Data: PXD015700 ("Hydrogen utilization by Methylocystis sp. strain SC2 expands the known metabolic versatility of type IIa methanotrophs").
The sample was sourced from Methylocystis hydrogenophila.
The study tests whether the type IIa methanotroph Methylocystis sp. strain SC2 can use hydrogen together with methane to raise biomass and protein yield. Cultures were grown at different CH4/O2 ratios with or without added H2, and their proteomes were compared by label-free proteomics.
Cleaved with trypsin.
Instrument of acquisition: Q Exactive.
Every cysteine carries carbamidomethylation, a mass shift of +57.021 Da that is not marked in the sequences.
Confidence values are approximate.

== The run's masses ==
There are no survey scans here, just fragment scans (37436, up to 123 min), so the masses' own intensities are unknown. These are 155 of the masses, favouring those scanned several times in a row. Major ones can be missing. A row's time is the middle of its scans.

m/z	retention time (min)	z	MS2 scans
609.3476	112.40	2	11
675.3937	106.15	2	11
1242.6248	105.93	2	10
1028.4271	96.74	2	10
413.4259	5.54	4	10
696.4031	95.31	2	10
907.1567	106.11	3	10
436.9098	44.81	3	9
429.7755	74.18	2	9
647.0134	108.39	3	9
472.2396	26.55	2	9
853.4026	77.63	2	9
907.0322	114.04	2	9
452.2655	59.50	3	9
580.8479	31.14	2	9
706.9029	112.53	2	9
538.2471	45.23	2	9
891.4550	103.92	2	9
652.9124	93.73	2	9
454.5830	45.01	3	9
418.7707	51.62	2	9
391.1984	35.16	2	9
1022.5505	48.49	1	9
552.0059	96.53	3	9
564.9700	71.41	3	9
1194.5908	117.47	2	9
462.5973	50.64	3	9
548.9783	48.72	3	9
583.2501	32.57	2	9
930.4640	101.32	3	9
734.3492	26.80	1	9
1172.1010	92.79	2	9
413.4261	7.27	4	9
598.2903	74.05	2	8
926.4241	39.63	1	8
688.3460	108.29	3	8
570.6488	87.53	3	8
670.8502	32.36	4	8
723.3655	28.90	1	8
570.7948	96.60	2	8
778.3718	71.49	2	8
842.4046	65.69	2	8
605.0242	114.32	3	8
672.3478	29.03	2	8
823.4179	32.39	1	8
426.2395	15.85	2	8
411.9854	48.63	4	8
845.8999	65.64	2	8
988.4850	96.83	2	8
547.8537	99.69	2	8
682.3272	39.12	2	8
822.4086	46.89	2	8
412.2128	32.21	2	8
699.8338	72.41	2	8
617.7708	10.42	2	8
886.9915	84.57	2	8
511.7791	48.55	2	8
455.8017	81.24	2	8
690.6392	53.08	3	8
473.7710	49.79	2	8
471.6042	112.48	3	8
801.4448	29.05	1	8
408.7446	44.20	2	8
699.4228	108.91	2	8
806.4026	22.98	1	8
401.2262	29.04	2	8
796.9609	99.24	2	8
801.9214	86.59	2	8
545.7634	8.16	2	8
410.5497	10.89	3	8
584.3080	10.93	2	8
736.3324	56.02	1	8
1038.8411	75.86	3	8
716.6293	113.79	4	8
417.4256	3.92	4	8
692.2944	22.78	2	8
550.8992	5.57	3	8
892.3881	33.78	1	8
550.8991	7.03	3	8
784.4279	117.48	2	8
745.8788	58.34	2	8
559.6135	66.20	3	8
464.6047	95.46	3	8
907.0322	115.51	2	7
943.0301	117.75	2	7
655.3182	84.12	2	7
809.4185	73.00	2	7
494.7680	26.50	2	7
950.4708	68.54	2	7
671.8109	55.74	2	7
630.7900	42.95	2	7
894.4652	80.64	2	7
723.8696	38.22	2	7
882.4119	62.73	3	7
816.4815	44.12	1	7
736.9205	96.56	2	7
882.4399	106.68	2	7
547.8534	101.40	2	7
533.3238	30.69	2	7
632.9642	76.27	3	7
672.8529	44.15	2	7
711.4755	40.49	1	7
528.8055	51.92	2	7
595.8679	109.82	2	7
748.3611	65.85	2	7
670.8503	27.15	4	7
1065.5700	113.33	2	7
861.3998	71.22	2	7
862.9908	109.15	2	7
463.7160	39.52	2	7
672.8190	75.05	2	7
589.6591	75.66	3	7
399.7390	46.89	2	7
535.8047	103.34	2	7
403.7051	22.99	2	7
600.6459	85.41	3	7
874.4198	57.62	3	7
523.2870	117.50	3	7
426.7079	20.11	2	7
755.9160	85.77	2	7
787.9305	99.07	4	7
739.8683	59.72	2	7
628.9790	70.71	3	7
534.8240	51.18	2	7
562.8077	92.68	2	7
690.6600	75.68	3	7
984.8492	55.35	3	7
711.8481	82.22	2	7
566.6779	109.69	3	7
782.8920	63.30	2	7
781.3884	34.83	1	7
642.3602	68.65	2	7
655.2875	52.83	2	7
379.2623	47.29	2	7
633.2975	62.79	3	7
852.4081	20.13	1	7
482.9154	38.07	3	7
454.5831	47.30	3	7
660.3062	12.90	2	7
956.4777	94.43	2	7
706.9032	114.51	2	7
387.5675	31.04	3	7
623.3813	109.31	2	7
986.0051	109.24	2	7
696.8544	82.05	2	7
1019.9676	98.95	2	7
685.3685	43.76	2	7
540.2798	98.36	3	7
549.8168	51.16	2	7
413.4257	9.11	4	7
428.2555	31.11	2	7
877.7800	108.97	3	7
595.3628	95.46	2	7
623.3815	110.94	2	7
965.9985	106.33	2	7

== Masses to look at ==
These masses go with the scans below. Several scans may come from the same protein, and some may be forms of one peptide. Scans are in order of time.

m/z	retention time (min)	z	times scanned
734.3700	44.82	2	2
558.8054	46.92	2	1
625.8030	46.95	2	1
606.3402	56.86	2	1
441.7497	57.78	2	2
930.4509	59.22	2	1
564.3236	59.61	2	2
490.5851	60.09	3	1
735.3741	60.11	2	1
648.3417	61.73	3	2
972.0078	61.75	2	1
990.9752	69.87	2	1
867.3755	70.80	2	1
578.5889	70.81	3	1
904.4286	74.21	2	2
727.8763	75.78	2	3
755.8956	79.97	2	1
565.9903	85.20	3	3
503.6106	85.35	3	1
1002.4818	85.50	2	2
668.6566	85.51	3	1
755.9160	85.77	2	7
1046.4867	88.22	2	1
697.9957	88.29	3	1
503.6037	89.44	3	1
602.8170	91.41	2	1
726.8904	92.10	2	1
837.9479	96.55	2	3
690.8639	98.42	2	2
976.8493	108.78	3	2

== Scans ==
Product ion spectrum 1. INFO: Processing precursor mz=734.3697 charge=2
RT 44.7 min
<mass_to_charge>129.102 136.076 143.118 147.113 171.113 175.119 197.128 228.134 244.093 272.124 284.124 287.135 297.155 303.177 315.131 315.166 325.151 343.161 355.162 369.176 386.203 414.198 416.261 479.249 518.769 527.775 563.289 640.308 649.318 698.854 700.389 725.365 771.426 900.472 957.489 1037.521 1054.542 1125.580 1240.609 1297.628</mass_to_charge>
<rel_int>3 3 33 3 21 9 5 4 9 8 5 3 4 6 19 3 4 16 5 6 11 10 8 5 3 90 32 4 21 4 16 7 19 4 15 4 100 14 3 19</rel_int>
Interpretation: no peptide assigned

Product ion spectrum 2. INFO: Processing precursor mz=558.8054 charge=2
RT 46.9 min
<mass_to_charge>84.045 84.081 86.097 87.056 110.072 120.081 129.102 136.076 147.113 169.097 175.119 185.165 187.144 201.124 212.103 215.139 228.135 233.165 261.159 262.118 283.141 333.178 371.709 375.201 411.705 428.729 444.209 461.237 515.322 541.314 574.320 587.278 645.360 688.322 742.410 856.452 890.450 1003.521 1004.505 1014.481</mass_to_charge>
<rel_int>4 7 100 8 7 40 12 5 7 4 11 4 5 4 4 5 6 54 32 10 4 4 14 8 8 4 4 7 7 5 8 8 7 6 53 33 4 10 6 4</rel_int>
Interpretation: IFNPALQGEK [high]
From: Deoxyribodipyrimidine photo-lyase (F7D13_02120, A0ABX6EDE4, Methylocystis rosea)
Peaks accounted for: 86.097 -> imm L/I, 233.165 -> a2+, 742.410 -> y7+, 120.081 -> imm F, 856.452 -> y8+, 261.159 -> b2+, 371.709 -> y7++, 129.102 -> y1-H2O+, 1003.521 -> y9+, 262.118 -> internal-FN, 87.056 -> imm N, 574.320 -> y5+, 375.201 -> b3+, 461.237 -> y4+, 147.113 -> y1+, 84.081 -> imm K-NH3, 645.360 -> y6+, 212.103 -> internal-NP, 333.178 -> y3+, 428.729 -> y8++, 283.141 -> internal-NPA, 169.097 -> internal-PA, 84.045 -> imm E-H2O, 444.209 -> y4-NH3+

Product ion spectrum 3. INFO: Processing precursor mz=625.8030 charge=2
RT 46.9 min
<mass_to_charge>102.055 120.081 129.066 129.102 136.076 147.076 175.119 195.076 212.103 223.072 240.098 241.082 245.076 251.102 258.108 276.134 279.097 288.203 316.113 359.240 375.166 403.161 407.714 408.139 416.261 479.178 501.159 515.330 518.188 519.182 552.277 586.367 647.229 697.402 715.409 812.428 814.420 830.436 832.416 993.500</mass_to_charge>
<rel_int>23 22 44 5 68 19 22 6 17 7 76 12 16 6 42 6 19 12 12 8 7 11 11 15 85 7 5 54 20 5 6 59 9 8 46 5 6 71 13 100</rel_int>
Interpretation: EQYDEAVGALR [high]
From: Cell division coordinator CpoB (ybgF, A0A3G8M3X0, Methylocystis rosea)
Peaks accounted for: 993.500 -> y9+, 416.261 -> y4+, 240.098 -> b2-H2O+, 830.436 -> y8+, 136.076 -> imm Y, 586.367 -> y6+, 515.330 -> y5+, 715.409 -> y7+, 129.066 -> internal-GA, 258.108 -> b2+, 102.055 -> a1+, 175.119 -> y1+, 518.188 -> b4-H2O+, 279.097 -> internal-YD, 245.076 -> internal-DE, 408.139 -> internal-YDE, 288.203 -> y2+, 316.113 -> internal-DEA, 241.082 -> b2-NH3+, 403.161 -> b3-H2O+, 647.229 -> b5-H2O+, 697.402 -> y7-H2O+, 359.240 -> y3+, 479.178 -> internal-YDEA, 552.277 -> y10-H2O++, 251.102 -> internal-YD-CO, 812.428 -> y8-H2O+

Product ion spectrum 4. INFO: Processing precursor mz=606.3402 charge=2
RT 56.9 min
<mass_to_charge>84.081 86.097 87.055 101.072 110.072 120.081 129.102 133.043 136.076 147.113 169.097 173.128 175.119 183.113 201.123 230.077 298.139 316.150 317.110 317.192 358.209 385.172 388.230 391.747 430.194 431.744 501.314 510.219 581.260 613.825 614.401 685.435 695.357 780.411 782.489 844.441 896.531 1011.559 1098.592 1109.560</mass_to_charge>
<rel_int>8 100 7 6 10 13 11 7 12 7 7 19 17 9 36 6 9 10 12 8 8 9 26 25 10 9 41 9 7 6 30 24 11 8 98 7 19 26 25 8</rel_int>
Interpretation: ISDNPALLAAAR [high]
From: Deoxyribodipyrimidine photo-lyase (F7D13_02120, A0ABX6EDE4, Methylocystis rosea)
Peaks accounted for: 86.097 -> imm L/I, 782.489 -> y8+, 501.314 -> y5+, 201.123 -> b2+, 614.401 -> y6+, 388.230 -> y4+, 1011.559 -> y10+, 1098.592 -> y11+, 391.747 -> y8++, 685.435 -> y7+, 896.531 -> y9+, 173.128 -> a2+, 175.119 -> y1+, 317.110 -> internal-SDN, 430.194 -> b4+, 316.150 -> b3+, 510.219 -> b5-NH3+, 183.113 -> b2-H2O+, 298.139 -> b3-H2O+, 317.192 -> y3+, 581.260 -> b6-NH3+, 169.097 -> internal-PA, 87.055 -> imm N, 230.077 -> internal-DN

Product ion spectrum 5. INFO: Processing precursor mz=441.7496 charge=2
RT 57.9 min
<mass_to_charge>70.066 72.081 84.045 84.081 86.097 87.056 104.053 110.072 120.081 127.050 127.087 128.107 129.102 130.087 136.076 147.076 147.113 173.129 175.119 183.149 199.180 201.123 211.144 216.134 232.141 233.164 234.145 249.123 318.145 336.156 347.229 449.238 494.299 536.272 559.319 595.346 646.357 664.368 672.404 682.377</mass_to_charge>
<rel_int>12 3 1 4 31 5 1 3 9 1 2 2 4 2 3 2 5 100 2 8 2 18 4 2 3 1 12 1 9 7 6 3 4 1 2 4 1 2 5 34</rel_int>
Interpretation: SLSTFLSK [high]
From: Cell division coordinator CpoB (ybgF, A0A3G8M3X0, Methylocystis rosea)
Peaks accounted for: 173.129 -> a2+, 682.377 -> y6+, 86.097 -> imm L/I, 201.123 -> b2+, 234.145 -> y2+, 318.145 -> internal-STF-H2O, 120.081 -> imm F, 336.156 -> internal-STF, 347.229 -> y3+, 147.113 -> y1+, 129.102 -> y1-H2O+, 595.346 -> y5+, 494.299 -> y4+, 84.081 -> imm K-NH3, 449.238 -> internal-LSTF, 130.087 -> y1-NH3+, 216.134 -> y2-H2O+, 664.368 -> y6-H2O+, 536.272 -> b5+, 249.123 -> internal-TF

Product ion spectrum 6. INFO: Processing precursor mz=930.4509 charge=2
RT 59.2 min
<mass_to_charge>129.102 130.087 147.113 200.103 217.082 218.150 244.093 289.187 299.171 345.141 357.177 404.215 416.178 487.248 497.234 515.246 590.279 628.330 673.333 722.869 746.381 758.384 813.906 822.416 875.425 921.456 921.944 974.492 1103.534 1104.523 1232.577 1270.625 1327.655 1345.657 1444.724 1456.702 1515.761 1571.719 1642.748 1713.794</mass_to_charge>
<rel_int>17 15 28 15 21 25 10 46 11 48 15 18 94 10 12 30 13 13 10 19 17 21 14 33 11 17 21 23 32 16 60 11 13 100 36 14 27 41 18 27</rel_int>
Interpretation: SEQAVLEEVERGEDAAK [high]
From: PA2169 family four-helix-bundle protein (F7D13_15465, A0ABX6EMV2, Methylocystis rosea)
Peaks accounted for: 1345.657 -> y12+, 416.178 -> b4+, 1232.577 -> y11+, 345.141 -> b3+, 289.187 -> y3+, 1571.719 -> b14+, 1444.724 -> y13+, 822.416 -> y15++, 1103.534 -> y10+, 515.246 -> b5+, 147.113 -> y1+, 1515.761 -> y14+, 1713.794 -> b16+, 218.150 -> y2+, 974.492 -> y9+, 921.944 -> p-NH3++, 217.082 -> b2+, 758.384 -> y14++, 722.869 -> y13++, 404.215 -> y4+, 1642.748 -> b15+, 746.381 -> y7+, 129.102 -> y1-H2O+, 921.456 -> p-H2O++, 130.087 -> y1-NH3+, 200.103 -> internal-QA, 1456.702 -> b13+, 813.906 -> y15-NH3++, 1327.655 -> b12+, 628.330 -> b6+, 590.279 -> y6+, 497.234 -> b5-H2O+, 299.171 -> internal-QAV, 1270.625 -> b11+, 875.425 -> y8+, 487.248 -> a5+, 673.333 -> y12++

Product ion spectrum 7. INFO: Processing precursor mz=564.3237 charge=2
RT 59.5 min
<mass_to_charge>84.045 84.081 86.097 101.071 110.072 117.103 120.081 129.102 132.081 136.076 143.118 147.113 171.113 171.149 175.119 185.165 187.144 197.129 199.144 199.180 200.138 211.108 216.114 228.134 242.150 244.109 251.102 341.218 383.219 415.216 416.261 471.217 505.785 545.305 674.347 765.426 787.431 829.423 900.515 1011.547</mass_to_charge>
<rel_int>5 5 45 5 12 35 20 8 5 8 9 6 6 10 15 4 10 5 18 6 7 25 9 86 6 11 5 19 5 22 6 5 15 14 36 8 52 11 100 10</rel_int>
Interpretation: VQLLEEQLR [high]
From: Cell division coordinator CpoB (ybgF, A0A3G8M3X0, Methylocystis rosea)
Peaks accounted for: 900.515 -> y7+, 228.134 -> b2+, 787.431 -> y6+, 86.097 -> imm L/I, 674.347 -> y5+, 211.108 -> b2-NH3+, 341.218 -> b3+, 175.119 -> y1+, 505.785 -> y8-H2O++, 545.305 -> y4+, 1011.547 -> y8-NH3+, 200.138 -> a2+, 416.261 -> y3+, 242.150 -> internal-QL, 101.071 -> imm Q, 84.045 -> imm E-H2O

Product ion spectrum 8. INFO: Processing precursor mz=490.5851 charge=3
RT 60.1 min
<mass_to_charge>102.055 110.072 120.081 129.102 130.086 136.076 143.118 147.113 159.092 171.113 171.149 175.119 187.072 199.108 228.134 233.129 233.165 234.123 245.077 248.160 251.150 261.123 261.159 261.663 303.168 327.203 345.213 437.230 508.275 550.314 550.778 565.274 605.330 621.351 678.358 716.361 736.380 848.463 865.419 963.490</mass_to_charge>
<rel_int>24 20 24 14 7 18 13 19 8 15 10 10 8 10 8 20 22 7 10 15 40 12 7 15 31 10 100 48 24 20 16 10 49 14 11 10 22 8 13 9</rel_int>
Interpretation: LHWLADEPYPTK [high]
From: Glucan biosynthesis protein D (F7D13_02135, A0ABX6EDF8, Methylocystis rosea)
Peaks accounted for: 345.213 -> y3+, 605.330 -> y5+, 437.230 -> b3+, 251.150 -> b2+, 303.168 -> y5++, 102.055 -> imm E, 508.275 -> y4+, 736.380 -> b6+, 550.314 -> b4+, 233.129 -> internal-PY-CO, 110.072 -> imm H, 147.113 -> y1+, 136.076 -> imm Y, 248.160 -> y2+, 171.113 -> internal-PT-CO, 621.351 -> b5+, 129.102 -> y1-H2O+, 865.419 -> b7+, 261.123 -> internal-PY, 245.077 -> internal-DE, 716.361 -> y6-H2O+, 327.203 -> y3-H2O+, 199.108 -> internal-PT, 187.072 -> internal-AD, 159.092 -> imm W, 130.086 -> y1-NH3+

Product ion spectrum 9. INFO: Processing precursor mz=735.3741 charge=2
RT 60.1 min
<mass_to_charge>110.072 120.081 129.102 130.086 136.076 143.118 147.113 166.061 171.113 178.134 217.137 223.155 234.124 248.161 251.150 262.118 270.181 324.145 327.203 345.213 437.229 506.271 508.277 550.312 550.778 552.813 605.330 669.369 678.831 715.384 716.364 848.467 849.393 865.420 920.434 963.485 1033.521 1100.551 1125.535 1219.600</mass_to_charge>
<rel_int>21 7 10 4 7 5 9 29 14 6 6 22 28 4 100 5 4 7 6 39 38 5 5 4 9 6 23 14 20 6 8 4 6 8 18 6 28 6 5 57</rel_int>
The same neutral mass as scan 8, in a different charge state and at about the same time. Recurring here: scan 8's b3+, b4+, b7+, y1+, y2+, y3+, y4+ and y5+.
Interpretation: LHWLADEPYPTK [high]
From: Glucan biosynthesis protein D (F7D13_02135, A0ABX6EDF8, Methylocystis rosea)
Peaks accounted for: 251.150 -> b2+, 1219.600 -> y10+, 345.213 -> y3+, 437.229 -> b3+, 1033.521 -> y9+, 605.330 -> y5+, 223.155 -> a2+, 110.072 -> imm H, 678.831 -> y11++, 920.434 -> y8+, 129.102 -> y1-H2O+, 147.113 -> y1+, 716.364 -> y6-H2O+, 865.420 -> b7+, 136.076 -> imm Y, 324.145 -> internal-HW, 849.393 -> y7+, 327.203 -> y3-H2O+, 508.277 -> y4+, 1125.535 -> b9+, 248.161 -> y2+, 550.312 -> b4+, 130.086 -> y1-NH3+

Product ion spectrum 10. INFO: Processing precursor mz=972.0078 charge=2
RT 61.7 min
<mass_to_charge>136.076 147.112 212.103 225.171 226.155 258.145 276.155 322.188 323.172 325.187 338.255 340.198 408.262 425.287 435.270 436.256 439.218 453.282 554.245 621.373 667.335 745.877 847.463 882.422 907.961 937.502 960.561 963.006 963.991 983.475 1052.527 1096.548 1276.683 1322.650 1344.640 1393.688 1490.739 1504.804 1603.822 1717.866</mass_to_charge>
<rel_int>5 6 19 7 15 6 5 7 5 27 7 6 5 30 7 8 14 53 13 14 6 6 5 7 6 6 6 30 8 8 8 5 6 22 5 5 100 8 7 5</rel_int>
Interpretation: KPNIPAPEITSQIDYEK [high]
From: Glucan biosynthesis protein D (F7D13_02135, A0ABX6EDF8, Methylocystis rosea)
Peaks accounted for: 1490.739 -> y13+, 453.282 -> b4+, 963.006 -> p-H2O++, 425.287 -> a4+, 325.187 -> internal-PNI, 1322.650 -> y11+, 212.103 -> internal-PN, 226.155 -> b2+, 621.373 -> b6+, 439.218 -> y3+, 554.245 -> y4+, 436.256 -> b4-NH3+, 983.475 -> y8+, 1504.804 -> b14+, 435.270 -> b4-H2O+, 1603.822 -> y14+, 322.188 -> b3-H2O+, 882.422 -> y7+, 960.561 -> b9+, 1276.683 -> b12+, 340.198 -> b3+, 907.961 -> y16++, 258.145 -> y2-H2O+, 667.335 -> y5+, 745.877 -> y13++, 147.112 -> y1+, 276.155 -> y2+, 1717.866 -> y15+, 136.076 -> imm Y, 1096.548 -> y9+, 323.172 -> b3-NH3+, 847.463 -> b8+, 1393.688 -> y12+

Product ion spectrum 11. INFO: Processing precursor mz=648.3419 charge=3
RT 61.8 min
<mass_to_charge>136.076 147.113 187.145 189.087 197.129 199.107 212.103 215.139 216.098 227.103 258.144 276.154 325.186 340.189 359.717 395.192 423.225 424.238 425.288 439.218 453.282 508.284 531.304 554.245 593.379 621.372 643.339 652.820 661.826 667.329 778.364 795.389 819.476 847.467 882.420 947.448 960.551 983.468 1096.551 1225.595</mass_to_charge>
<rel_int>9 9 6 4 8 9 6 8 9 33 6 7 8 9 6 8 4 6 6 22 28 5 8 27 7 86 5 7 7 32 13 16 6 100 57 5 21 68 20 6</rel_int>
Same neutral mass as scan 10, at another charge and at about the same time. The peaks in common include that scan's y1+, y2+, y3+, y4+, y5+, y7+, y8+ and y9+.
Interpretation: KPNIPAPEITSQIDYEK [high]
From: Glucan biosynthesis protein D (F7D13_02135, A0ABX6EDF8, Methylocystis rosea)
Peaks accounted for: 847.467 -> b8+, 621.372 -> b6+, 983.468 -> y8+, 882.420 -> y7+, 227.103 -> internal-PE, 667.329 -> y5+, 453.282 -> b4+, 554.245 -> y4+, 439.218 -> y3+, 960.551 -> b9+, 1096.551 -> y9+, 795.389 -> y6+, 778.364 -> y6-NH3+, 216.098 -> internal-SQ, 340.189 -> internal-PEI, 147.113 -> y1+, 136.076 -> imm Y, 199.107 -> internal-PE-CO, 325.186 -> internal-PNI, 197.129 -> internal-IT-H2O, 215.139 -> internal-IT, 531.304 -> b10++, 395.192 -> internal-PAPE, 593.379 -> a6+, 661.826 -> y11++, 276.154 -> y2+, 652.820 -> y11-H2O++, 425.288 -> a4+, 212.103 -> internal-PN, 424.238 -> b8++, 1225.595 -> y10+, 359.717 -> b7++, 258.144 -> y2-H2O+, 187.145 -> internal-IT-CO, 819.476 -> a8+, 189.087 -> internal-TS

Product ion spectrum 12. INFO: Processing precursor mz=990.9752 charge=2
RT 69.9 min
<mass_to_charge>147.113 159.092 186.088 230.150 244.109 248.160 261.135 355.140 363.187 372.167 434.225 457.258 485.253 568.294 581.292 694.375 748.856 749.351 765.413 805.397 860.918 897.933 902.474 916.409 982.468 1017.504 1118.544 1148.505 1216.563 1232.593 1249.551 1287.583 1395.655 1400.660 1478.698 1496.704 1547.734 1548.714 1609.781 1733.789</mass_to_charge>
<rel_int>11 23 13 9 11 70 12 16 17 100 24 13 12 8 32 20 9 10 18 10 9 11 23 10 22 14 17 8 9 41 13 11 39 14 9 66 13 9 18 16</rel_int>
Interpretation: WGQITYNTDHALFADTK [high]
From: Glucan biosynthesis protein D (F7D13_02135, A0ABX6EDF8, Methylocystis rosea)
Peaks accounted for: 372.167 -> b3+, 248.160 -> y2+, 1496.704 -> y13+, 1232.593 -> y11+, 1395.655 -> y12+, 581.292 -> y5+, 434.225 -> y4+, 159.092 -> imm W, 902.474 -> y8+, 982.468 -> p-NH3++, 694.375 -> y6+, 765.413 -> y7+, 1609.781 -> y14+, 363.187 -> y3+, 1118.544 -> y10+, 355.140 -> b3-NH3+, 1733.789 -> b15+, 1400.660 -> b12+, 1017.504 -> y9+, 1547.734 -> b13+, 186.088 -> internal-GQ, 457.258 -> a4+, 485.253 -> b4+, 897.933 -> y16++, 244.109 -> b2+, 147.113 -> y1+, 1287.583 -> b11+, 749.351 -> y13++ iso1, 805.397 -> y14++, 860.918 -> y15-NH3++, 1478.698 -> y13-H2O+, 230.150 -> y2-H2O+, 748.856 -> y13++, 568.294 -> b5-H2O+

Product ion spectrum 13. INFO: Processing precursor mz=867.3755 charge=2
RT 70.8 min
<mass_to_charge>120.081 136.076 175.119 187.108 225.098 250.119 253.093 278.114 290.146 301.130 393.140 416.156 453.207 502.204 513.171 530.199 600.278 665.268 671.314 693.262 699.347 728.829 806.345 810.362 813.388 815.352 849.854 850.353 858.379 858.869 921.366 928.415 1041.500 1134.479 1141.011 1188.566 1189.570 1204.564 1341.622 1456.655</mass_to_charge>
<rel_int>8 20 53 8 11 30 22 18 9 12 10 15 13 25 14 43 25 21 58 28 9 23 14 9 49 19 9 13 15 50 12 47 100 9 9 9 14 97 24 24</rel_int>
Interpretation: NYDHYLDNVFYDR [fairly high]
From: Glucan biosynthesis protein D (F7D13_02135, A0ABX6EDF8, Methylocystis rosea)
Peaks accounted for: 1041.500 -> y8+, 1204.564 -> y9+, 671.314 -> y10++, 175.119 -> y1+, 858.869 -> p-NH3++, 813.388 -> y6+, 928.415 -> y7+, 530.199 -> b4+, 250.119 -> a2+, 693.262 -> b5+, 600.278 -> y4+, 502.204 -> a4+, 1341.622 -> y10+, 1456.655 -> y11+, 728.829 -> y11++, 253.093 -> internal-DH, 665.268 -> a5+, 136.076 -> imm Y, 278.114 -> b2+, 416.156 -> internal-YDH, 858.379 -> p-H2O++, 513.171 -> b4-NH3+, 806.345 -> b6+, 453.207 -> y3+, 921.366 -> b7+, 301.130 -> internal-HY, 225.098 -> internal-DH-CO, 393.140 -> b3+, 1134.479 -> b9+, 810.362 -> y12++, 699.347 -> y5+, 290.146 -> y2+, 120.081 -> imm F

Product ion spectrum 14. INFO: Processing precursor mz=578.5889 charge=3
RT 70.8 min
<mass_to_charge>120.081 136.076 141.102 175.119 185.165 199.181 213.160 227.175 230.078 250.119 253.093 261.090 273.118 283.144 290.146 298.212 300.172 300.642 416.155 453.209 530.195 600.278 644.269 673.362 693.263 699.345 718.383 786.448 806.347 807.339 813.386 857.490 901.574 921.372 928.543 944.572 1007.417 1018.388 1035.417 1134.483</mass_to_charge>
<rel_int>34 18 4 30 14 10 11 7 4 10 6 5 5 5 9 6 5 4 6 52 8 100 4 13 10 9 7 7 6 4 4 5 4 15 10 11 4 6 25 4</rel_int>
Same neutral mass as scan 13, in a different charge state and at about the same time. Recurring here: that scan's b7+, b9+, y1+, y2+, y3+, y4+, y5+ and y6+.
Interpretation: NYDHYLDNVFYDR [high]
From: Glucan biosynthesis protein D (F7D13_02135, A0ABX6EDF8, Methylocystis rosea)
Peaks accounted for: 600.278 -> y4+, 453.209 -> y3+, 120.081 -> imm F, 175.119 -> y1+, 1035.417 -> b8+, 136.076 -> imm Y, 921.372 -> b7+, 250.119 -> a2+, 693.263 -> b5+, 699.345 -> y5+, 290.146 -> y2+, 530.195 -> b4+, 253.093 -> internal-DH, 806.347 -> b6+, 1018.388 -> b8-NH3+, 416.155 -> internal-YDH, 273.118 -> y2-NH3+, 261.090 -> b2-NH3+, 1134.483 -> b9+, 300.642 -> y4++, 813.386 -> y6+, 1007.417 -> a8+, 230.078 -> internal-DN

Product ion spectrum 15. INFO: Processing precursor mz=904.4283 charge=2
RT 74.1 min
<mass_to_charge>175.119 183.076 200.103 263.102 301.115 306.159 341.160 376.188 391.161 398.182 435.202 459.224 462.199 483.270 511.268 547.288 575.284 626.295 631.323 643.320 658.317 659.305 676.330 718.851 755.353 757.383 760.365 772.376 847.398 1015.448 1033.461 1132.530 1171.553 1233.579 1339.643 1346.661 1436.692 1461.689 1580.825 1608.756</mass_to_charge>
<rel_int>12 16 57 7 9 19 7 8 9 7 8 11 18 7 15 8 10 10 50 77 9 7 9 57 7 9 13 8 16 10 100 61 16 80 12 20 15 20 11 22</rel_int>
Interpretation: AQFDLTVEGSEPVEMR [high]
From: Glucan biosynthesis protein D (F7D13_02135, A0ABX6EDF8, Methylocystis rosea)
Peaks accounted for: 1033.461 -> y9+, 1233.579 -> y11+, 1132.530 -> y10+, 200.103 -> b2+, 631.323 -> y5+, 1608.756 -> y14+, 1461.689 -> y13+, 1346.661 -> y12+, 306.159 -> y2+, 462.199 -> b4+, 183.076 -> b2-NH3+, 847.398 -> y7+, 760.365 -> y6+, 175.119 -> y1+, 575.284 -> b5+, 1015.448 -> y9-H2O+, 757.383 -> b7-H2O+, 658.317 -> b6-H2O+, 391.161 -> internal-QFD, 676.330 -> b6+, 376.188 -> internal-FDL, 547.288 -> a5+, 435.202 -> y3+, 659.305 -> b6-NH3+, 263.102 -> internal-FD

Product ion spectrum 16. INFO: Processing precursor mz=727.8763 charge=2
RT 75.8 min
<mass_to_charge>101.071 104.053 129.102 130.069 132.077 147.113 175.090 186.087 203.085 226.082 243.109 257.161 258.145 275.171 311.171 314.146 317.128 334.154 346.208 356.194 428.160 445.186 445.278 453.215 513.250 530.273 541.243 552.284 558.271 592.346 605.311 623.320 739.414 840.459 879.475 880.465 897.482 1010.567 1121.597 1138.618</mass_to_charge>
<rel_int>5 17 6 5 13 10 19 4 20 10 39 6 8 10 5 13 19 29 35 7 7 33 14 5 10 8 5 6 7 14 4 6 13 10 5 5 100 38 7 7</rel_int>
Interpretation: MANQIGTFFVAQK [high]
From: Formate dehydrogenase subunit delta (F7D13_05505, A0ABX6EFH9, Methylocystis rosea)
Peaks accounted for: 897.482 -> y8+, 243.109 -> internal-NQ, 1010.567 -> y9+, 346.208 -> y3+, 445.186 -> b4+, 203.085 -> b2+, 317.128 -> b3+, 175.090 -> a2+, 104.053 -> imm M, 592.346 -> y5+, 445.278 -> y4+, 739.414 -> y6+, 314.146 -> internal-ANQ, 840.459 -> y7+, 275.171 -> y2+, 147.113 -> y1+, 530.273 -> a5+, 258.145 -> y2-NH3+, 428.160 -> b4-NH3+, 356.194 -> internal-NQI, 558.271 -> b5+, 1138.618 -> y10+, 1121.597 -> y10-NH3+, 257.161 -> y2-H2O+, 129.102 -> y1-H2O+, 879.475 -> y8-H2O+, 101.071 -> imm Q, 541.243 -> b5-NH3+, 453.215 -> internal-GTFF, 186.087 -> internal-AN

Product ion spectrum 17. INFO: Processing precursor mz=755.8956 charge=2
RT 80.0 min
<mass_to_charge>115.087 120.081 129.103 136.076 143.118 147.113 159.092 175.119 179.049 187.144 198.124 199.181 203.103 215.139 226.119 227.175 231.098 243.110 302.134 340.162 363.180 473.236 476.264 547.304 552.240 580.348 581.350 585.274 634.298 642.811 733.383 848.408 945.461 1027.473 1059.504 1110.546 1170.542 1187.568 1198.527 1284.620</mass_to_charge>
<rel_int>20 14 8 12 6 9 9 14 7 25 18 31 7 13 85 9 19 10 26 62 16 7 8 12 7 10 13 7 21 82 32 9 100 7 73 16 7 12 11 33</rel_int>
Interpretation: LLPQNPDWAIGMR [high]
From: Deoxyribodipyrimidine photo-lyase (F7D13_02120, A0ABX6EDE4, Methylocystis rosea)
Peaks accounted for: 945.461 -> y8+, 226.119 -> internal-PQ, 642.811 -> y11++, 1059.504 -> y9+, 340.162 -> internal-PQN, 1284.620 -> y11+, 733.383 -> y6+, 199.181 -> a2+, 634.298 -> y11-NH3++, 198.124 -> internal-PQ-CO, 363.180 -> y3+, 175.119 -> y1+, 547.304 -> y5+, 1187.568 -> y10+, 243.110 -> internal-QN, 227.175 -> b2+, 848.408 -> y7+, 159.092 -> imm W, 476.264 -> y4+, 473.236 -> y8++, 585.274 -> y10-H2O++, 1170.542 -> y10-NH3+, 552.240 -> internal-PQNPD

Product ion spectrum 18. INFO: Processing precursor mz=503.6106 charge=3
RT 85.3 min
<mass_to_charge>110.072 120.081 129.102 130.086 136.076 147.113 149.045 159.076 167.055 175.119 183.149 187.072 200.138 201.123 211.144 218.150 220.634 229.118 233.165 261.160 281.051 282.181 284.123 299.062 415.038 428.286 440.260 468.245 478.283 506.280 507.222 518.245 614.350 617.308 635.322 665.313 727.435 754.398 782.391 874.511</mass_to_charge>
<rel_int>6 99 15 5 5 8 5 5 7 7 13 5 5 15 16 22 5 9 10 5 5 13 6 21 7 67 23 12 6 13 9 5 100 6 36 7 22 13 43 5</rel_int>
Interpretation: KFMVEFLGEPLAK [high]
From: Glucan biosynthesis protein D (F7D13_02135, A0ABX6EDF8, Methylocystis rosea)
Peaks accounted for: 614.350 -> y6+, 120.081 -> imm F, 428.286 -> y4+, 782.391 -> b6+, 635.322 -> b5+, 727.435 -> y7+, 218.150 -> y2+, 211.144 -> internal-PL, 129.102 -> y1-H2O+, 201.123 -> y2-NH3+, 506.280 -> b4+, 183.149 -> internal-PL-CO, 282.181 -> internal-PLA, 754.398 -> a6+, 233.165 -> internal-FL-CO, 229.118 -> internal-VE, 147.113 -> y1+, 284.123 -> internal-GEP, 617.308 -> b5-H2O+, 478.283 -> a4+, 187.072 -> internal-GE, 200.138 -> y2-H2O+, 159.076 -> internal-GE-CO, 130.086 -> y1-NH3+, 261.160 -> internal-FL, 874.511 -> y8+

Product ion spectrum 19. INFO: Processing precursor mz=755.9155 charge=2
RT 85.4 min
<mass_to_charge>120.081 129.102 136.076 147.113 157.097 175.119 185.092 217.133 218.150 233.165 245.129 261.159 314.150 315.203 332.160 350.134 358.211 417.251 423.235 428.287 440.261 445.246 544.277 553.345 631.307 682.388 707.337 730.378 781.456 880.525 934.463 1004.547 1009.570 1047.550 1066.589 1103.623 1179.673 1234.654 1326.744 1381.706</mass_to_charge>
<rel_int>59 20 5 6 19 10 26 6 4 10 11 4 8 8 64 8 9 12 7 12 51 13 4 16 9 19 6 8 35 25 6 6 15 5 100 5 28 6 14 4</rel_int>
Interpretation: KFMVEFLGEPLAK selected as M+2 [low]
From: Glucan biosynthesis protein D (F7D13_02135, A0ABX6EDF8, Methylocystis rosea), if the peptide is right
Peaks accounted for: 120.081 -> imm F, 129.102 -> y1-H2O+, 428.287 -> y4+, 147.113 -> y1+, 218.150 -> y2+

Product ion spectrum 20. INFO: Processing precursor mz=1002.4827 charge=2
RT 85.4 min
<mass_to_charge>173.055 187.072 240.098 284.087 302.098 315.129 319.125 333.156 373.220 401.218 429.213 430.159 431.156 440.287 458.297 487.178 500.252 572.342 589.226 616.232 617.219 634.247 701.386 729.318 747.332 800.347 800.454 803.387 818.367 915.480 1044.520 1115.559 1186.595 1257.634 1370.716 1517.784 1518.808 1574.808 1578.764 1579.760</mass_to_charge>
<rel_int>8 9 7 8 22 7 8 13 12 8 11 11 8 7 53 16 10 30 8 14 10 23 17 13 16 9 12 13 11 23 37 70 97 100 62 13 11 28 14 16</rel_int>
Interpretation: DGEQGFLAAAEDVENPTLK [high]
From: PA2169 family four-helix-bundle protein (F7D13_15465, A0ABX6EMV2, Methylocystis rosea)
Peaks accounted for: 1257.634 -> y12+, 1186.595 -> y11+, 1115.559 -> y10+, 1370.716 -> y13+, 458.297 -> y4+, 1044.520 -> y9+, 572.342 -> y5+, 1574.808 -> y15+, 634.247 -> b6+, 915.480 -> y8+, 302.098 -> b3+, 701.386 -> y6+, 487.178 -> b5+, 747.332 -> b7+, 616.232 -> b6-H2O+, 1517.784 -> y14+, 729.318 -> b7-H2O+, 333.156 -> internal-QGF, 800.454 -> y7+, 430.159 -> b4+, 818.367 -> b8+, 617.219 -> b6-NH3+, 187.072 -> internal-GE, 173.055 -> b2+, 284.087 -> b3-H2O+, 440.287 -> y4-H2O+, 315.129 -> internal-GEQ

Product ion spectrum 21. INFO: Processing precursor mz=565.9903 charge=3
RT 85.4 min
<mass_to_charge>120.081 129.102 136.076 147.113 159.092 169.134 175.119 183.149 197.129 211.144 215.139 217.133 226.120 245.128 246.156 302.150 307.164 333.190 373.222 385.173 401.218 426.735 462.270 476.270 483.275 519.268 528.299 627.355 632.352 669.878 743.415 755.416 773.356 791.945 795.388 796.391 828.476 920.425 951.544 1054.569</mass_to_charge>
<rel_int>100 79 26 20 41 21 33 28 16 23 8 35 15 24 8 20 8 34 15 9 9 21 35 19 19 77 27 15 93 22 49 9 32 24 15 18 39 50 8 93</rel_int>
Interpretation: LPFGVKPEPVLWASR [high]
From: Glucan biosynthesis protein D (F7D13_02135, A0ABX6EDF8, Methylocystis rosea)
Peaks accounted for: 120.081 -> imm F, 1054.569 -> y9+, 632.352 -> y5+, 519.268 -> y4+, 743.415 -> y13++, 159.092 -> imm W, 828.476 -> y7+, 333.190 -> y3+, 175.119 -> y1+, 183.149 -> a2+, 528.299 -> y14+++, 791.945 -> y14++, 245.128 -> y2-NH3+, 211.144 -> b2+, 669.878 -> y12++, 169.134 -> internal-PV-CO, 302.150 -> internal-PFG, 483.275 -> b9++, 197.129 -> internal-PV, 401.218 -> internal-PFGV

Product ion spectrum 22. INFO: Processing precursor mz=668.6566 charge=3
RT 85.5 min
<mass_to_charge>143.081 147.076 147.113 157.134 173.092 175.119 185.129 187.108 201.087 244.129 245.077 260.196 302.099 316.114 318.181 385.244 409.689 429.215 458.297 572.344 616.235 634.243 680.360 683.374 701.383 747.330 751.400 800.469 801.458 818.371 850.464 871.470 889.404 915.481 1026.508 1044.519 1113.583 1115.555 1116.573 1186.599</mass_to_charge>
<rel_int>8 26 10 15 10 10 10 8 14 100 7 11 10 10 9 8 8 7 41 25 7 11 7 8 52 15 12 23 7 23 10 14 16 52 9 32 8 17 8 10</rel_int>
The same neutral mass as scan 20, in a different charge state and at about the same time. Shared peaks include scan 20's b8+, y4+, y5+, y6+, y8+, y9+, y10+ and y11+.
Interpretation: DGEQGFLAAAEDVENPTLK [high]
From: PA2169 family four-helix-bundle protein (F7D13_15465, A0ABX6EMV2, Methylocystis rosea)
Peaks accounted for: 701.383 -> y6+, 915.481 -> y8+, 458.297 -> y4+, 1044.519 -> y9+, 572.344 -> y5+, 818.371 -> b8+, 1115.555 -> y10+, 889.404 -> b9+, 157.134 -> internal-LA-CO, 747.330 -> b7+, 201.087 -> internal-AE, 260.196 -> y2+, 634.243 -> b6+, 302.099 -> b3+, 316.114 -> internal-AED, 147.113 -> y1+, 185.129 -> internal-LA, 1186.599 -> y11+, 173.092 -> internal-AE-CO, 318.181 -> internal-GFL, 1026.508 -> y9-H2O+, 143.081 -> internal-AA, 683.374 -> y6-H2O+, 616.235 -> b6-H2O+, 245.077 -> internal-ED

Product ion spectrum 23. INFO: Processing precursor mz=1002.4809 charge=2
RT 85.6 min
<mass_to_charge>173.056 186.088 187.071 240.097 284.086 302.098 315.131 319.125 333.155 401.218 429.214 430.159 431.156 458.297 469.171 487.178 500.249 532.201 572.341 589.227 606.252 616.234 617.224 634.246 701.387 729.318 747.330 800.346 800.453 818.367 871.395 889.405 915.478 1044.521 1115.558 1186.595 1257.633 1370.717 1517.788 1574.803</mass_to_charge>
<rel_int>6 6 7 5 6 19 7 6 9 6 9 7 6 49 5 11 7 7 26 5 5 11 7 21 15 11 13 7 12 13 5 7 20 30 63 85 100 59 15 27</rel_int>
The same neutral mass as scan 22, in a different charge state and at about the same time. The peaks in common include scan 22's b9+, y4+, y5+, y6+, y8+, y9+, y10+ and y11+.
Interpretation: DGEQGFLAAAEDVENPTLK [high]
From: PA2169 family four-helix-bundle protein (F7D13_15465, A0ABX6EMV2, Methylocystis rosea)
Peaks accounted for: 1257.633 -> y12+, 1186.595 -> y11+, 1115.558 -> y10+, 1370.717 -> y13+, 458.297 -> y4+, 1044.521 -> y9+, 1574.803 -> y15+, 572.341 -> y5+, 634.246 -> b6+, 915.478 -> y8+, 302.098 -> b3+, 1517.788 -> y14+, 701.387 -> y6+, 747.330 -> b7+, 818.367 -> b8+, 800.453 -> y7+, 487.178 -> b5+, 729.318 -> b7-H2O+, 616.234 -> b6-H2O+, 333.155 -> internal-QGF, 430.159 -> b4+, 187.071 -> internal-GE, 617.224 -> b6-NH3+, 315.131 -> internal-GEQ, 889.405 -> b9+, 173.056 -> b2+, 284.086 -> b3-H2O+, 186.088 -> internal-QG, 871.395 -> b9-H2O+, 469.171 -> b5-H2O+, 606.252 -> a6+

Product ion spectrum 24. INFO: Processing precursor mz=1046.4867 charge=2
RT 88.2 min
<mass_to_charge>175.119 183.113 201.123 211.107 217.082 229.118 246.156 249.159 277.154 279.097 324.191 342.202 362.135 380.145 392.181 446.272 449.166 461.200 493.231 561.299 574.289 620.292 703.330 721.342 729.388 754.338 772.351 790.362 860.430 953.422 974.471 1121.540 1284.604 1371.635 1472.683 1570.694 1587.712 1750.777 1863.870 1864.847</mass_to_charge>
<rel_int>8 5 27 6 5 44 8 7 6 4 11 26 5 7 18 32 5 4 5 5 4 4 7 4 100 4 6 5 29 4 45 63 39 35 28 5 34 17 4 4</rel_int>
Interpretation: EVLYDTSYFNMPADSIAR [high]
From: Glucan biosynthesis protein D (F7D13_02135, A0ABX6EDF8, Methylocystis rosea)
Peaks accounted for: 729.388 -> y7+, 1121.540 -> y10+, 974.471 -> y9+, 229.118 -> b2+, 1284.604 -> y11+, 1371.635 -> y12+, 1587.712 -> y14+, 446.272 -> y4+, 860.430 -> y8+, 1472.683 -> y13+, 201.123 -> a2+, 342.202 -> b3+, 392.181 -> internal-LYD, 1750.777 -> y15+, 324.191 -> b3-H2O+, 246.156 -> y2+, 175.119 -> y1+, 249.159 -> internal-LY-CO, 703.330 -> b6-H2O+, 380.145 -> internal-YDT, 211.107 -> b2-H2O+, 277.154 -> internal-LY, 561.299 -> y5+, 493.231 -> internal-LYDT, 790.362 -> b7-H2O+, 1570.694 -> y14-NH3+, 217.082 -> internal-DT, 362.135 -> internal-YDT-H2O, 279.097 -> internal-YD, 1863.870 -> y16+, 721.342 -> b6+, 953.422 -> b8-H2O+, 620.292 -> b5+

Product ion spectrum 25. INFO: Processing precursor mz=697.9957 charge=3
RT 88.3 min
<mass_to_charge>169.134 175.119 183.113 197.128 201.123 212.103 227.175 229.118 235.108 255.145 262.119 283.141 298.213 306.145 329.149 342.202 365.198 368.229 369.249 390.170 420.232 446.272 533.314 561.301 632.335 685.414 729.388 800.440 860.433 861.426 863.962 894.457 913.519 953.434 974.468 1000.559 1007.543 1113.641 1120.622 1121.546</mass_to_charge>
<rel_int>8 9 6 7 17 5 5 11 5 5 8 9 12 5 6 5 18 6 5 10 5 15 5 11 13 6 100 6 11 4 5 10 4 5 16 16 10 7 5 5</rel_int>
The same neutral mass as scan 24, at another charge and at about the same time. Shared peaks include scan 24's b3+, y1+, y4+, y5+, y7+, y8+, y9+ and y10+.
Interpretation: EVLYDTSYFNMPADSIAR [high]
From: Glucan biosynthesis protein D (F7D13_02135, A0ABX6EDF8, Methylocystis rosea)
Peaks accounted for: 729.388 -> y7+, 365.198 -> y7++, 201.123 -> a2+, 974.468 -> y9+, 446.272 -> y4+, 632.335 -> y6+, 561.301 -> y5+, 860.433 -> y8+, 229.118 -> b2+, 175.119 -> y1+, 262.119 -> internal-FN, 953.434 -> b8-H2O+, 1121.546 -> y10+, 342.202 -> b3+
Another precursor seems to contribute: GPGAISLDHLLFR, charge 2, m/z 698.39; its peaks: 212.103 -> b3+, 283.141 -> b4+, 685.414 -> y5+, 800.440 -> y6+, 1000.559 -> y8+, 1113.641 -> y9+

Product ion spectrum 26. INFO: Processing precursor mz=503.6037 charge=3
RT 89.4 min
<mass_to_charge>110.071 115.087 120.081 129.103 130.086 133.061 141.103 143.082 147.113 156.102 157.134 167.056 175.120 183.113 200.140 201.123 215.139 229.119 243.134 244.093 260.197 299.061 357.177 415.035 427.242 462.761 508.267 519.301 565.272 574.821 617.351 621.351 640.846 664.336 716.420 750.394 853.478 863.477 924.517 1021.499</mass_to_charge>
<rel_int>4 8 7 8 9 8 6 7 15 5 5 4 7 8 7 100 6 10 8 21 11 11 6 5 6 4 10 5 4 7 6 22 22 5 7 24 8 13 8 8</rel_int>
Interpretation: DIDQLAHVVEEIK [high]
From: Thymidylate synthase (thyA, A0ABX6EDI5, Methylocystis rosea)
Peaks accounted for: 201.123 -> a2+, 640.846 -> y11++, 244.093 -> internal-DQ, 147.113 -> y1+, 260.197 -> y2+, 229.119 -> b2+, 130.086 -> y1-NH3+, 853.478 -> y7+, 129.103 -> y1-H2O+, 243.134 -> internal-EI, 924.517 -> y8+, 574.821 -> y10-NH3++, 716.420 -> y6+, 215.139 -> internal-EI-CO, 357.177 -> internal-IDQ, 617.351 -> y5+, 427.242 -> y7++, 519.301 -> y9++, 462.761 -> y8++, 110.071 -> imm H
Another precursor seems to contribute: AALELFWR, charge 2, m/z 503.28; its peaks: 143.082 -> b2+, 175.120 -> y1+, 508.267 -> y3+, 621.351 -> y4+, 750.394 -> y5+, 863.477 -> y6+

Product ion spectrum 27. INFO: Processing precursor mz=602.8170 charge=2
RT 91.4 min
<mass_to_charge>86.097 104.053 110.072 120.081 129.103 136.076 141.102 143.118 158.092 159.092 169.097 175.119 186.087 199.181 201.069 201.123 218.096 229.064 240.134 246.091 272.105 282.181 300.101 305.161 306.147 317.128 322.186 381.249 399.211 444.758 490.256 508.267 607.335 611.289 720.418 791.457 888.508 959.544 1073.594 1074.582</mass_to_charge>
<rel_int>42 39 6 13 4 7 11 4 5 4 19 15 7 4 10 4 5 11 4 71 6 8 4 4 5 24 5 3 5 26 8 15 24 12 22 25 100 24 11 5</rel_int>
Interpretation: MNAPAIVWFR [high]
From: Deoxyribodipyrimidine photo-lyase (F7D13_02120, A0ABX6EDE4, Methylocystis rosea)
Peaks accounted for: 888.508 -> y7+, 246.091 -> b2+, 86.097 -> imm L/I, 104.053 -> imm M, 444.758 -> y7++, 791.457 -> y6+, 317.128 -> b3+, 607.335 -> y4+, 959.544 -> y8+, 720.418 -> y5+, 169.097 -> internal-AP, 175.119 -> y1+, 508.267 -> y3+, 120.081 -> imm F, 141.102 -> internal-AP-CO, 1073.594 -> y9+, 229.064 -> b2-NH3+, 490.256 -> y3-H2O+, 282.181 -> internal-PAI, 186.087 -> internal-NA, 218.096 -> a2+, 158.092 -> y1-NH3+, 322.186 -> y2+, 300.101 -> b3-NH3+, 159.092 -> imm W, 305.161 -> y2-NH3+, 240.134 -> internal-APA, 381.249 -> internal-PAIV

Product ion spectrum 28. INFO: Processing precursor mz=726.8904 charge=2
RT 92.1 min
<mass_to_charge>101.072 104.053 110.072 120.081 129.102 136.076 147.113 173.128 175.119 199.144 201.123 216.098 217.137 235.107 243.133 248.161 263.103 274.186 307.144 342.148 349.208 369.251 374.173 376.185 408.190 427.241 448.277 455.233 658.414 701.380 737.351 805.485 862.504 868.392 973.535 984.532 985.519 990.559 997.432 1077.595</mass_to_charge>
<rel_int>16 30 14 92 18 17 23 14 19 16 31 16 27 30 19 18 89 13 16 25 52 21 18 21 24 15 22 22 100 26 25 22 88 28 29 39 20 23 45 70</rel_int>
Interpretation: FDLSQGFPLVTTK [high]
From: Thymidylate synthase (thyA, A0ABX6EDI5, Methylocystis rosea)
Peaks accounted for: 658.414 -> y6+, 120.081 -> imm F, 263.103 -> b2+, 862.504 -> y8+, 1077.595 -> y10+, 349.208 -> y3+, 201.123 -> internal-LS, 235.107 -> a2+, 973.535 -> y9-NH3+, 147.113 -> y1+, 990.559 -> y9+, 448.277 -> y4+, 805.485 -> y7+, 376.185 -> b3+, 129.102 -> y1-H2O+, 248.161 -> y2+, 101.072 -> imm Q, 216.098 -> internal-SQ, 173.128 -> internal-LS-CO

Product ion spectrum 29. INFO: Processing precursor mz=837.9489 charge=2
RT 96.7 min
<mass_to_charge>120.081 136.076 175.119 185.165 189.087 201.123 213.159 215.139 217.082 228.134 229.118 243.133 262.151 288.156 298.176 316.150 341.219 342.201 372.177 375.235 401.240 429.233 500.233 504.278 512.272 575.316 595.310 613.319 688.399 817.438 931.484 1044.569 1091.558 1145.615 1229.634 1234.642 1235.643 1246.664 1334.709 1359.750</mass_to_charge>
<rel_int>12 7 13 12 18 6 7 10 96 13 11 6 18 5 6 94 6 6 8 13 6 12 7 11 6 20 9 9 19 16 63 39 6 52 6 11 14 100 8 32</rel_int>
Interpretation: SEVITTLNELAEISR [high]
From: PA2169 family four-helix-bundle protein (F7D13_15465, A0ABX6EMV2, Methylocystis rosea)
Peaks accounted for: 1246.664 -> y11+, 217.082 -> b2+, 316.150 -> b3+, 931.484 -> y8+, 1145.615 -> y10+, 1044.569 -> y9+, 1359.750 -> y12+, 575.316 -> y5+, 688.399 -> y6+, 189.087 -> a2+, 262.151 -> y2+, 817.438 -> y7+, 175.119 -> y1+, 228.134 -> internal-LN, 375.235 -> y3+, 429.233 -> b4+, 185.165 -> internal-VI-CO, 504.278 -> y4+, 229.118 -> internal-EV, 215.139 -> internal-IT, 613.319 -> b6-H2O+, 213.159 -> internal-VI, 201.123 -> internal-IS, 1229.634 -> y11-NH3+, 401.240 -> a4+, 243.133 -> internal-EL, 342.201 -> internal-EVI, 512.272 -> b5-H2O+, 288.156 -> a3+

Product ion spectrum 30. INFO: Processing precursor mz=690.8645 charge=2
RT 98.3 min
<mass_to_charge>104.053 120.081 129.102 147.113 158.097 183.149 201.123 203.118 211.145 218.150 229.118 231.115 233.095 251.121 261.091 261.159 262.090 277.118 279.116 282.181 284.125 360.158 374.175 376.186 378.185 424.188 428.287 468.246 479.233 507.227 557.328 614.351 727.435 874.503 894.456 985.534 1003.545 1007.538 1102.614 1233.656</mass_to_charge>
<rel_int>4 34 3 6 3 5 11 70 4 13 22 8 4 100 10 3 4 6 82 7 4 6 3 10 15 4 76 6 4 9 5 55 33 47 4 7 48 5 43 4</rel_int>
Compared with scan 18, the neutral mass is about 128.10 Da lighter. Recurring here: scan 18's y1+, y2+, y4+, y6+, y7+ and y8+. Moved by the same mass: that scan's b4+ to 378.185 (b3+ here), b5+ to 507.227 (b4+ here).
Interpretation: FMVEFLGEPLAK [high]
From: Glucan biosynthesis protein D (F7D13_02135, A0ABX6EDF8, Methylocystis rosea)
Peaks accounted for: 251.121 -> a2+, 279.116 -> b2+, 428.287 -> y4+, 614.351 -> y6+, 1003.545 -> y9+, 874.503 -> y8+, 1102.614 -> y10+, 120.081 -> imm F, 727.435 -> y7+, 229.118 -> internal-VE, 378.185 -> b3+, 218.150 -> y2+, 201.123 -> y2-NH3+, 376.186 -> internal-VEF, 507.227 -> b4+, 231.115 -> internal-MV, 985.534 -> y9-H2O+, 282.181 -> internal-PLA, 360.158 -> internal-MVE, 277.118 -> internal-EF, 147.113 -> y1+, 557.328 -> y5+, 183.149 -> internal-PL-CO, 479.233 -> a4+, 211.145 -> internal-PL, 104.053 -> imm M, 1233.656 -> y11+, 284.125 -> internal-GEP, 129.102 -> y1-H2O+, 261.159 -> internal-FL

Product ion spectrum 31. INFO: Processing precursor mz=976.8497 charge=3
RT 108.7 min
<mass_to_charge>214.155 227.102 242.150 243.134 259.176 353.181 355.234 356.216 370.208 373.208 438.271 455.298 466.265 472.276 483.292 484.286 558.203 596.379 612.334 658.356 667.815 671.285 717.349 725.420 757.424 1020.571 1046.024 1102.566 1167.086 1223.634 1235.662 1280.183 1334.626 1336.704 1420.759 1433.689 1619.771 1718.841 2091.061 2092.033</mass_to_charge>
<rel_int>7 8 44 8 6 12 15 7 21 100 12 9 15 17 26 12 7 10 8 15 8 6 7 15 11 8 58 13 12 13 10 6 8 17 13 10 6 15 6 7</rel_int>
Interpretation: GAIQLIEIPTDDEIHDNIVVIWAPEK [fairly high]
From: Glucan biosynthesis protein D (F7D13_02135, A0ABX6EDF8, Methylocystis rosea)
Peaks accounted for: 373.208 -> y3+, 1046.024 -> y18++, 242.150 -> b3+, 483.292 -> b5+, 370.208 -> b4+, 466.265 -> b5-NH3+, 725.420 -> b7+, 355.234 -> internal-IQL, 1102.566 -> y19++, 1420.759 -> y12+, 1223.634 -> y21++, 1167.086 -> y20++, 353.181 -> b4-NH3+, 596.379 -> b6+, 455.298 -> a5+, 227.102 -> internal-PE, 243.134 -> internal-IE, 356.216 -> internal-LIE, 558.203 -> internal-PTDDE, 214.155 -> a3+, 1280.183 -> y22++, 671.285 -> internal-PTDDEI

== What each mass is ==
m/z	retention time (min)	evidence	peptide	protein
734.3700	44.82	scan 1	unlabelled	-
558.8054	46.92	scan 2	IFNPALQGEK	Deoxyribodipyrimidine photo-lyase (A0ABX6EDE4)
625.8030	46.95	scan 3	EQYDEAVGALR	ybgF
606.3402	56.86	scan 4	ISDNPALLAAAR	Deoxyribodipyrimidine photo-lyase (A0ABX6EDE4)
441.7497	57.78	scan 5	SLSTFLSK	ybgF
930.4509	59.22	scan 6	SEQAVLEEVERGEDAAK	PA2169 family four-helix-bundle protein (A0ABX6EMV2)
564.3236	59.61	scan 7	VQLLEEQLR	ybgF
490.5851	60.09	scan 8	LHWLADEPYPTK	Glucan biosynthesis protein D (A0ABX6EDF8)
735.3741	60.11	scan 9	LHWLADEPYPTK	Glucan biosynthesis protein D (A0ABX6EDF8)
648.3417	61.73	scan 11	KPNIPAPEITSQIDYEK	Glucan biosynthesis protein D (A0ABX6EDF8)
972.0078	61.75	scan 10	KPNIPAPEITSQIDYEK	Glucan biosynthesis protein D (A0ABX6EDF8)
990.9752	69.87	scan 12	WGQITYNTDHALFADTK	Glucan biosynthesis protein D (A0ABX6EDF8)
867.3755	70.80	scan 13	NYDHYLDNVFYDR	Glucan biosynthesis protein D (A0ABX6EDF8)
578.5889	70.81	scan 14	NYDHYLDNVFYDR	Glucan biosynthesis protein D (A0ABX6EDF8)
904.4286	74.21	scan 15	AQFDLTVEGSEPVEMR	Glucan biosynthesis protein D (A0ABX6EDF8)
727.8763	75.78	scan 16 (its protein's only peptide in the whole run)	MANQIGTFFVAQK	Formate dehydrogenase subunit delta (A0ABX6EFH9) (rests on one peptide)
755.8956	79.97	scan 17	LLPQNPDWAIGMR	Deoxyribodipyrimidine photo-lyase (A0ABX6EDE4)
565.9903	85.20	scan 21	LPFGVKPEPVLWASR	Glucan biosynthesis protein D (A0ABX6EDF8)
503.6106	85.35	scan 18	KFMVEFLGEPLAK	Glucan biosynthesis protein D (A0ABX6EDF8)
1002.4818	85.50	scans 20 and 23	DGEQGFLAAAEDVENPTLK	PA2169 family four-helix-bundle protein (A0ABX6EMV2)
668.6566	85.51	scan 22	DGEQGFLAAAEDVENPTLK	PA2169 family four-helix-bundle protein (A0ABX6EMV2)
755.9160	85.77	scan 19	KFMVEFLGEPLAK selected as M+2 (uncertain)	Glucan biosynthesis protein D (A0ABX6EDF8), if the peptide is right
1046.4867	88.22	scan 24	EVLYDTSYFNMPADSIAR	Glucan biosynthesis protein D (A0ABX6EDF8)
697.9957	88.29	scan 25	EVLYDTSYFNMPADSIAR	Glucan biosynthesis protein D (A0ABX6EDF8)
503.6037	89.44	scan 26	DIDQLAHVVEEIK	thyA
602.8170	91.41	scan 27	MNAPAIVWFR	Deoxyribodipyrimidine photo-lyase (A0ABX6EDE4)
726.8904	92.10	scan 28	FDLSQGFPLVTTK	thyA
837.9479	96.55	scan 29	SEVITTLNELAEISR	PA2169 family four-helix-bundle protein (A0ABX6EMV2)
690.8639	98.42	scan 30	FMVEFLGEPLAK	Glucan biosynthesis protein D (A0ABX6EDF8)
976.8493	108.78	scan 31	GAIQLIEIPTDDEIHDNIVVIWAPEK	Glucan biosynthesis protein D (A0ABX6EDF8)

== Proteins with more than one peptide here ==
- Scans 2, 4, 17 and 27: 4 peptides of Deoxyribodipyrimidine photo-lyase (F7D13_02120, A0ABX6EDE4, Methylocystis rosea). These scans cover residues 1-10, 15-26, 189-201 and 396-405 of its 480 residues.
- Scans 3, 5 and 7: 3 peptides of Cell division coordinator CpoB (ybgF, A0A3G8M3X0, Methylocystis rosea). These scans cover residues 85-93, 206-216 and 226-233 of its 328 residues.
- Scans 6, 20, 22, 23 and 29: 3 peptides of PA2169 family four-helix-bundle protein (F7D13_15465, A0ABX6EMV2, Methylocystis rosea). These scans cover residues 4-37 and 90-106 of its 146 residues.
- Scans 8, 9, 10, 11, 12, 13, 14, 15, 18, 21, 24, 25, 30 and 31: 10 peptides of Glucan biosynthesis protein D (F7D13_02135, A0ABX6EDF8, Methylocystis rosea). These scans cover residues 64-97, 127-144, 341-353, 368-393, 407-418, 443-470 and 491-506 of its 527 residues. Scan 19 may belong here too.
- Scans 26 and 28: 2 peptides of Thymidylate synthase (thyA, A0ABX6EDI5, Methylocystis rosea). These scans cover residues 36-48 and 107-119 of its 267 residues.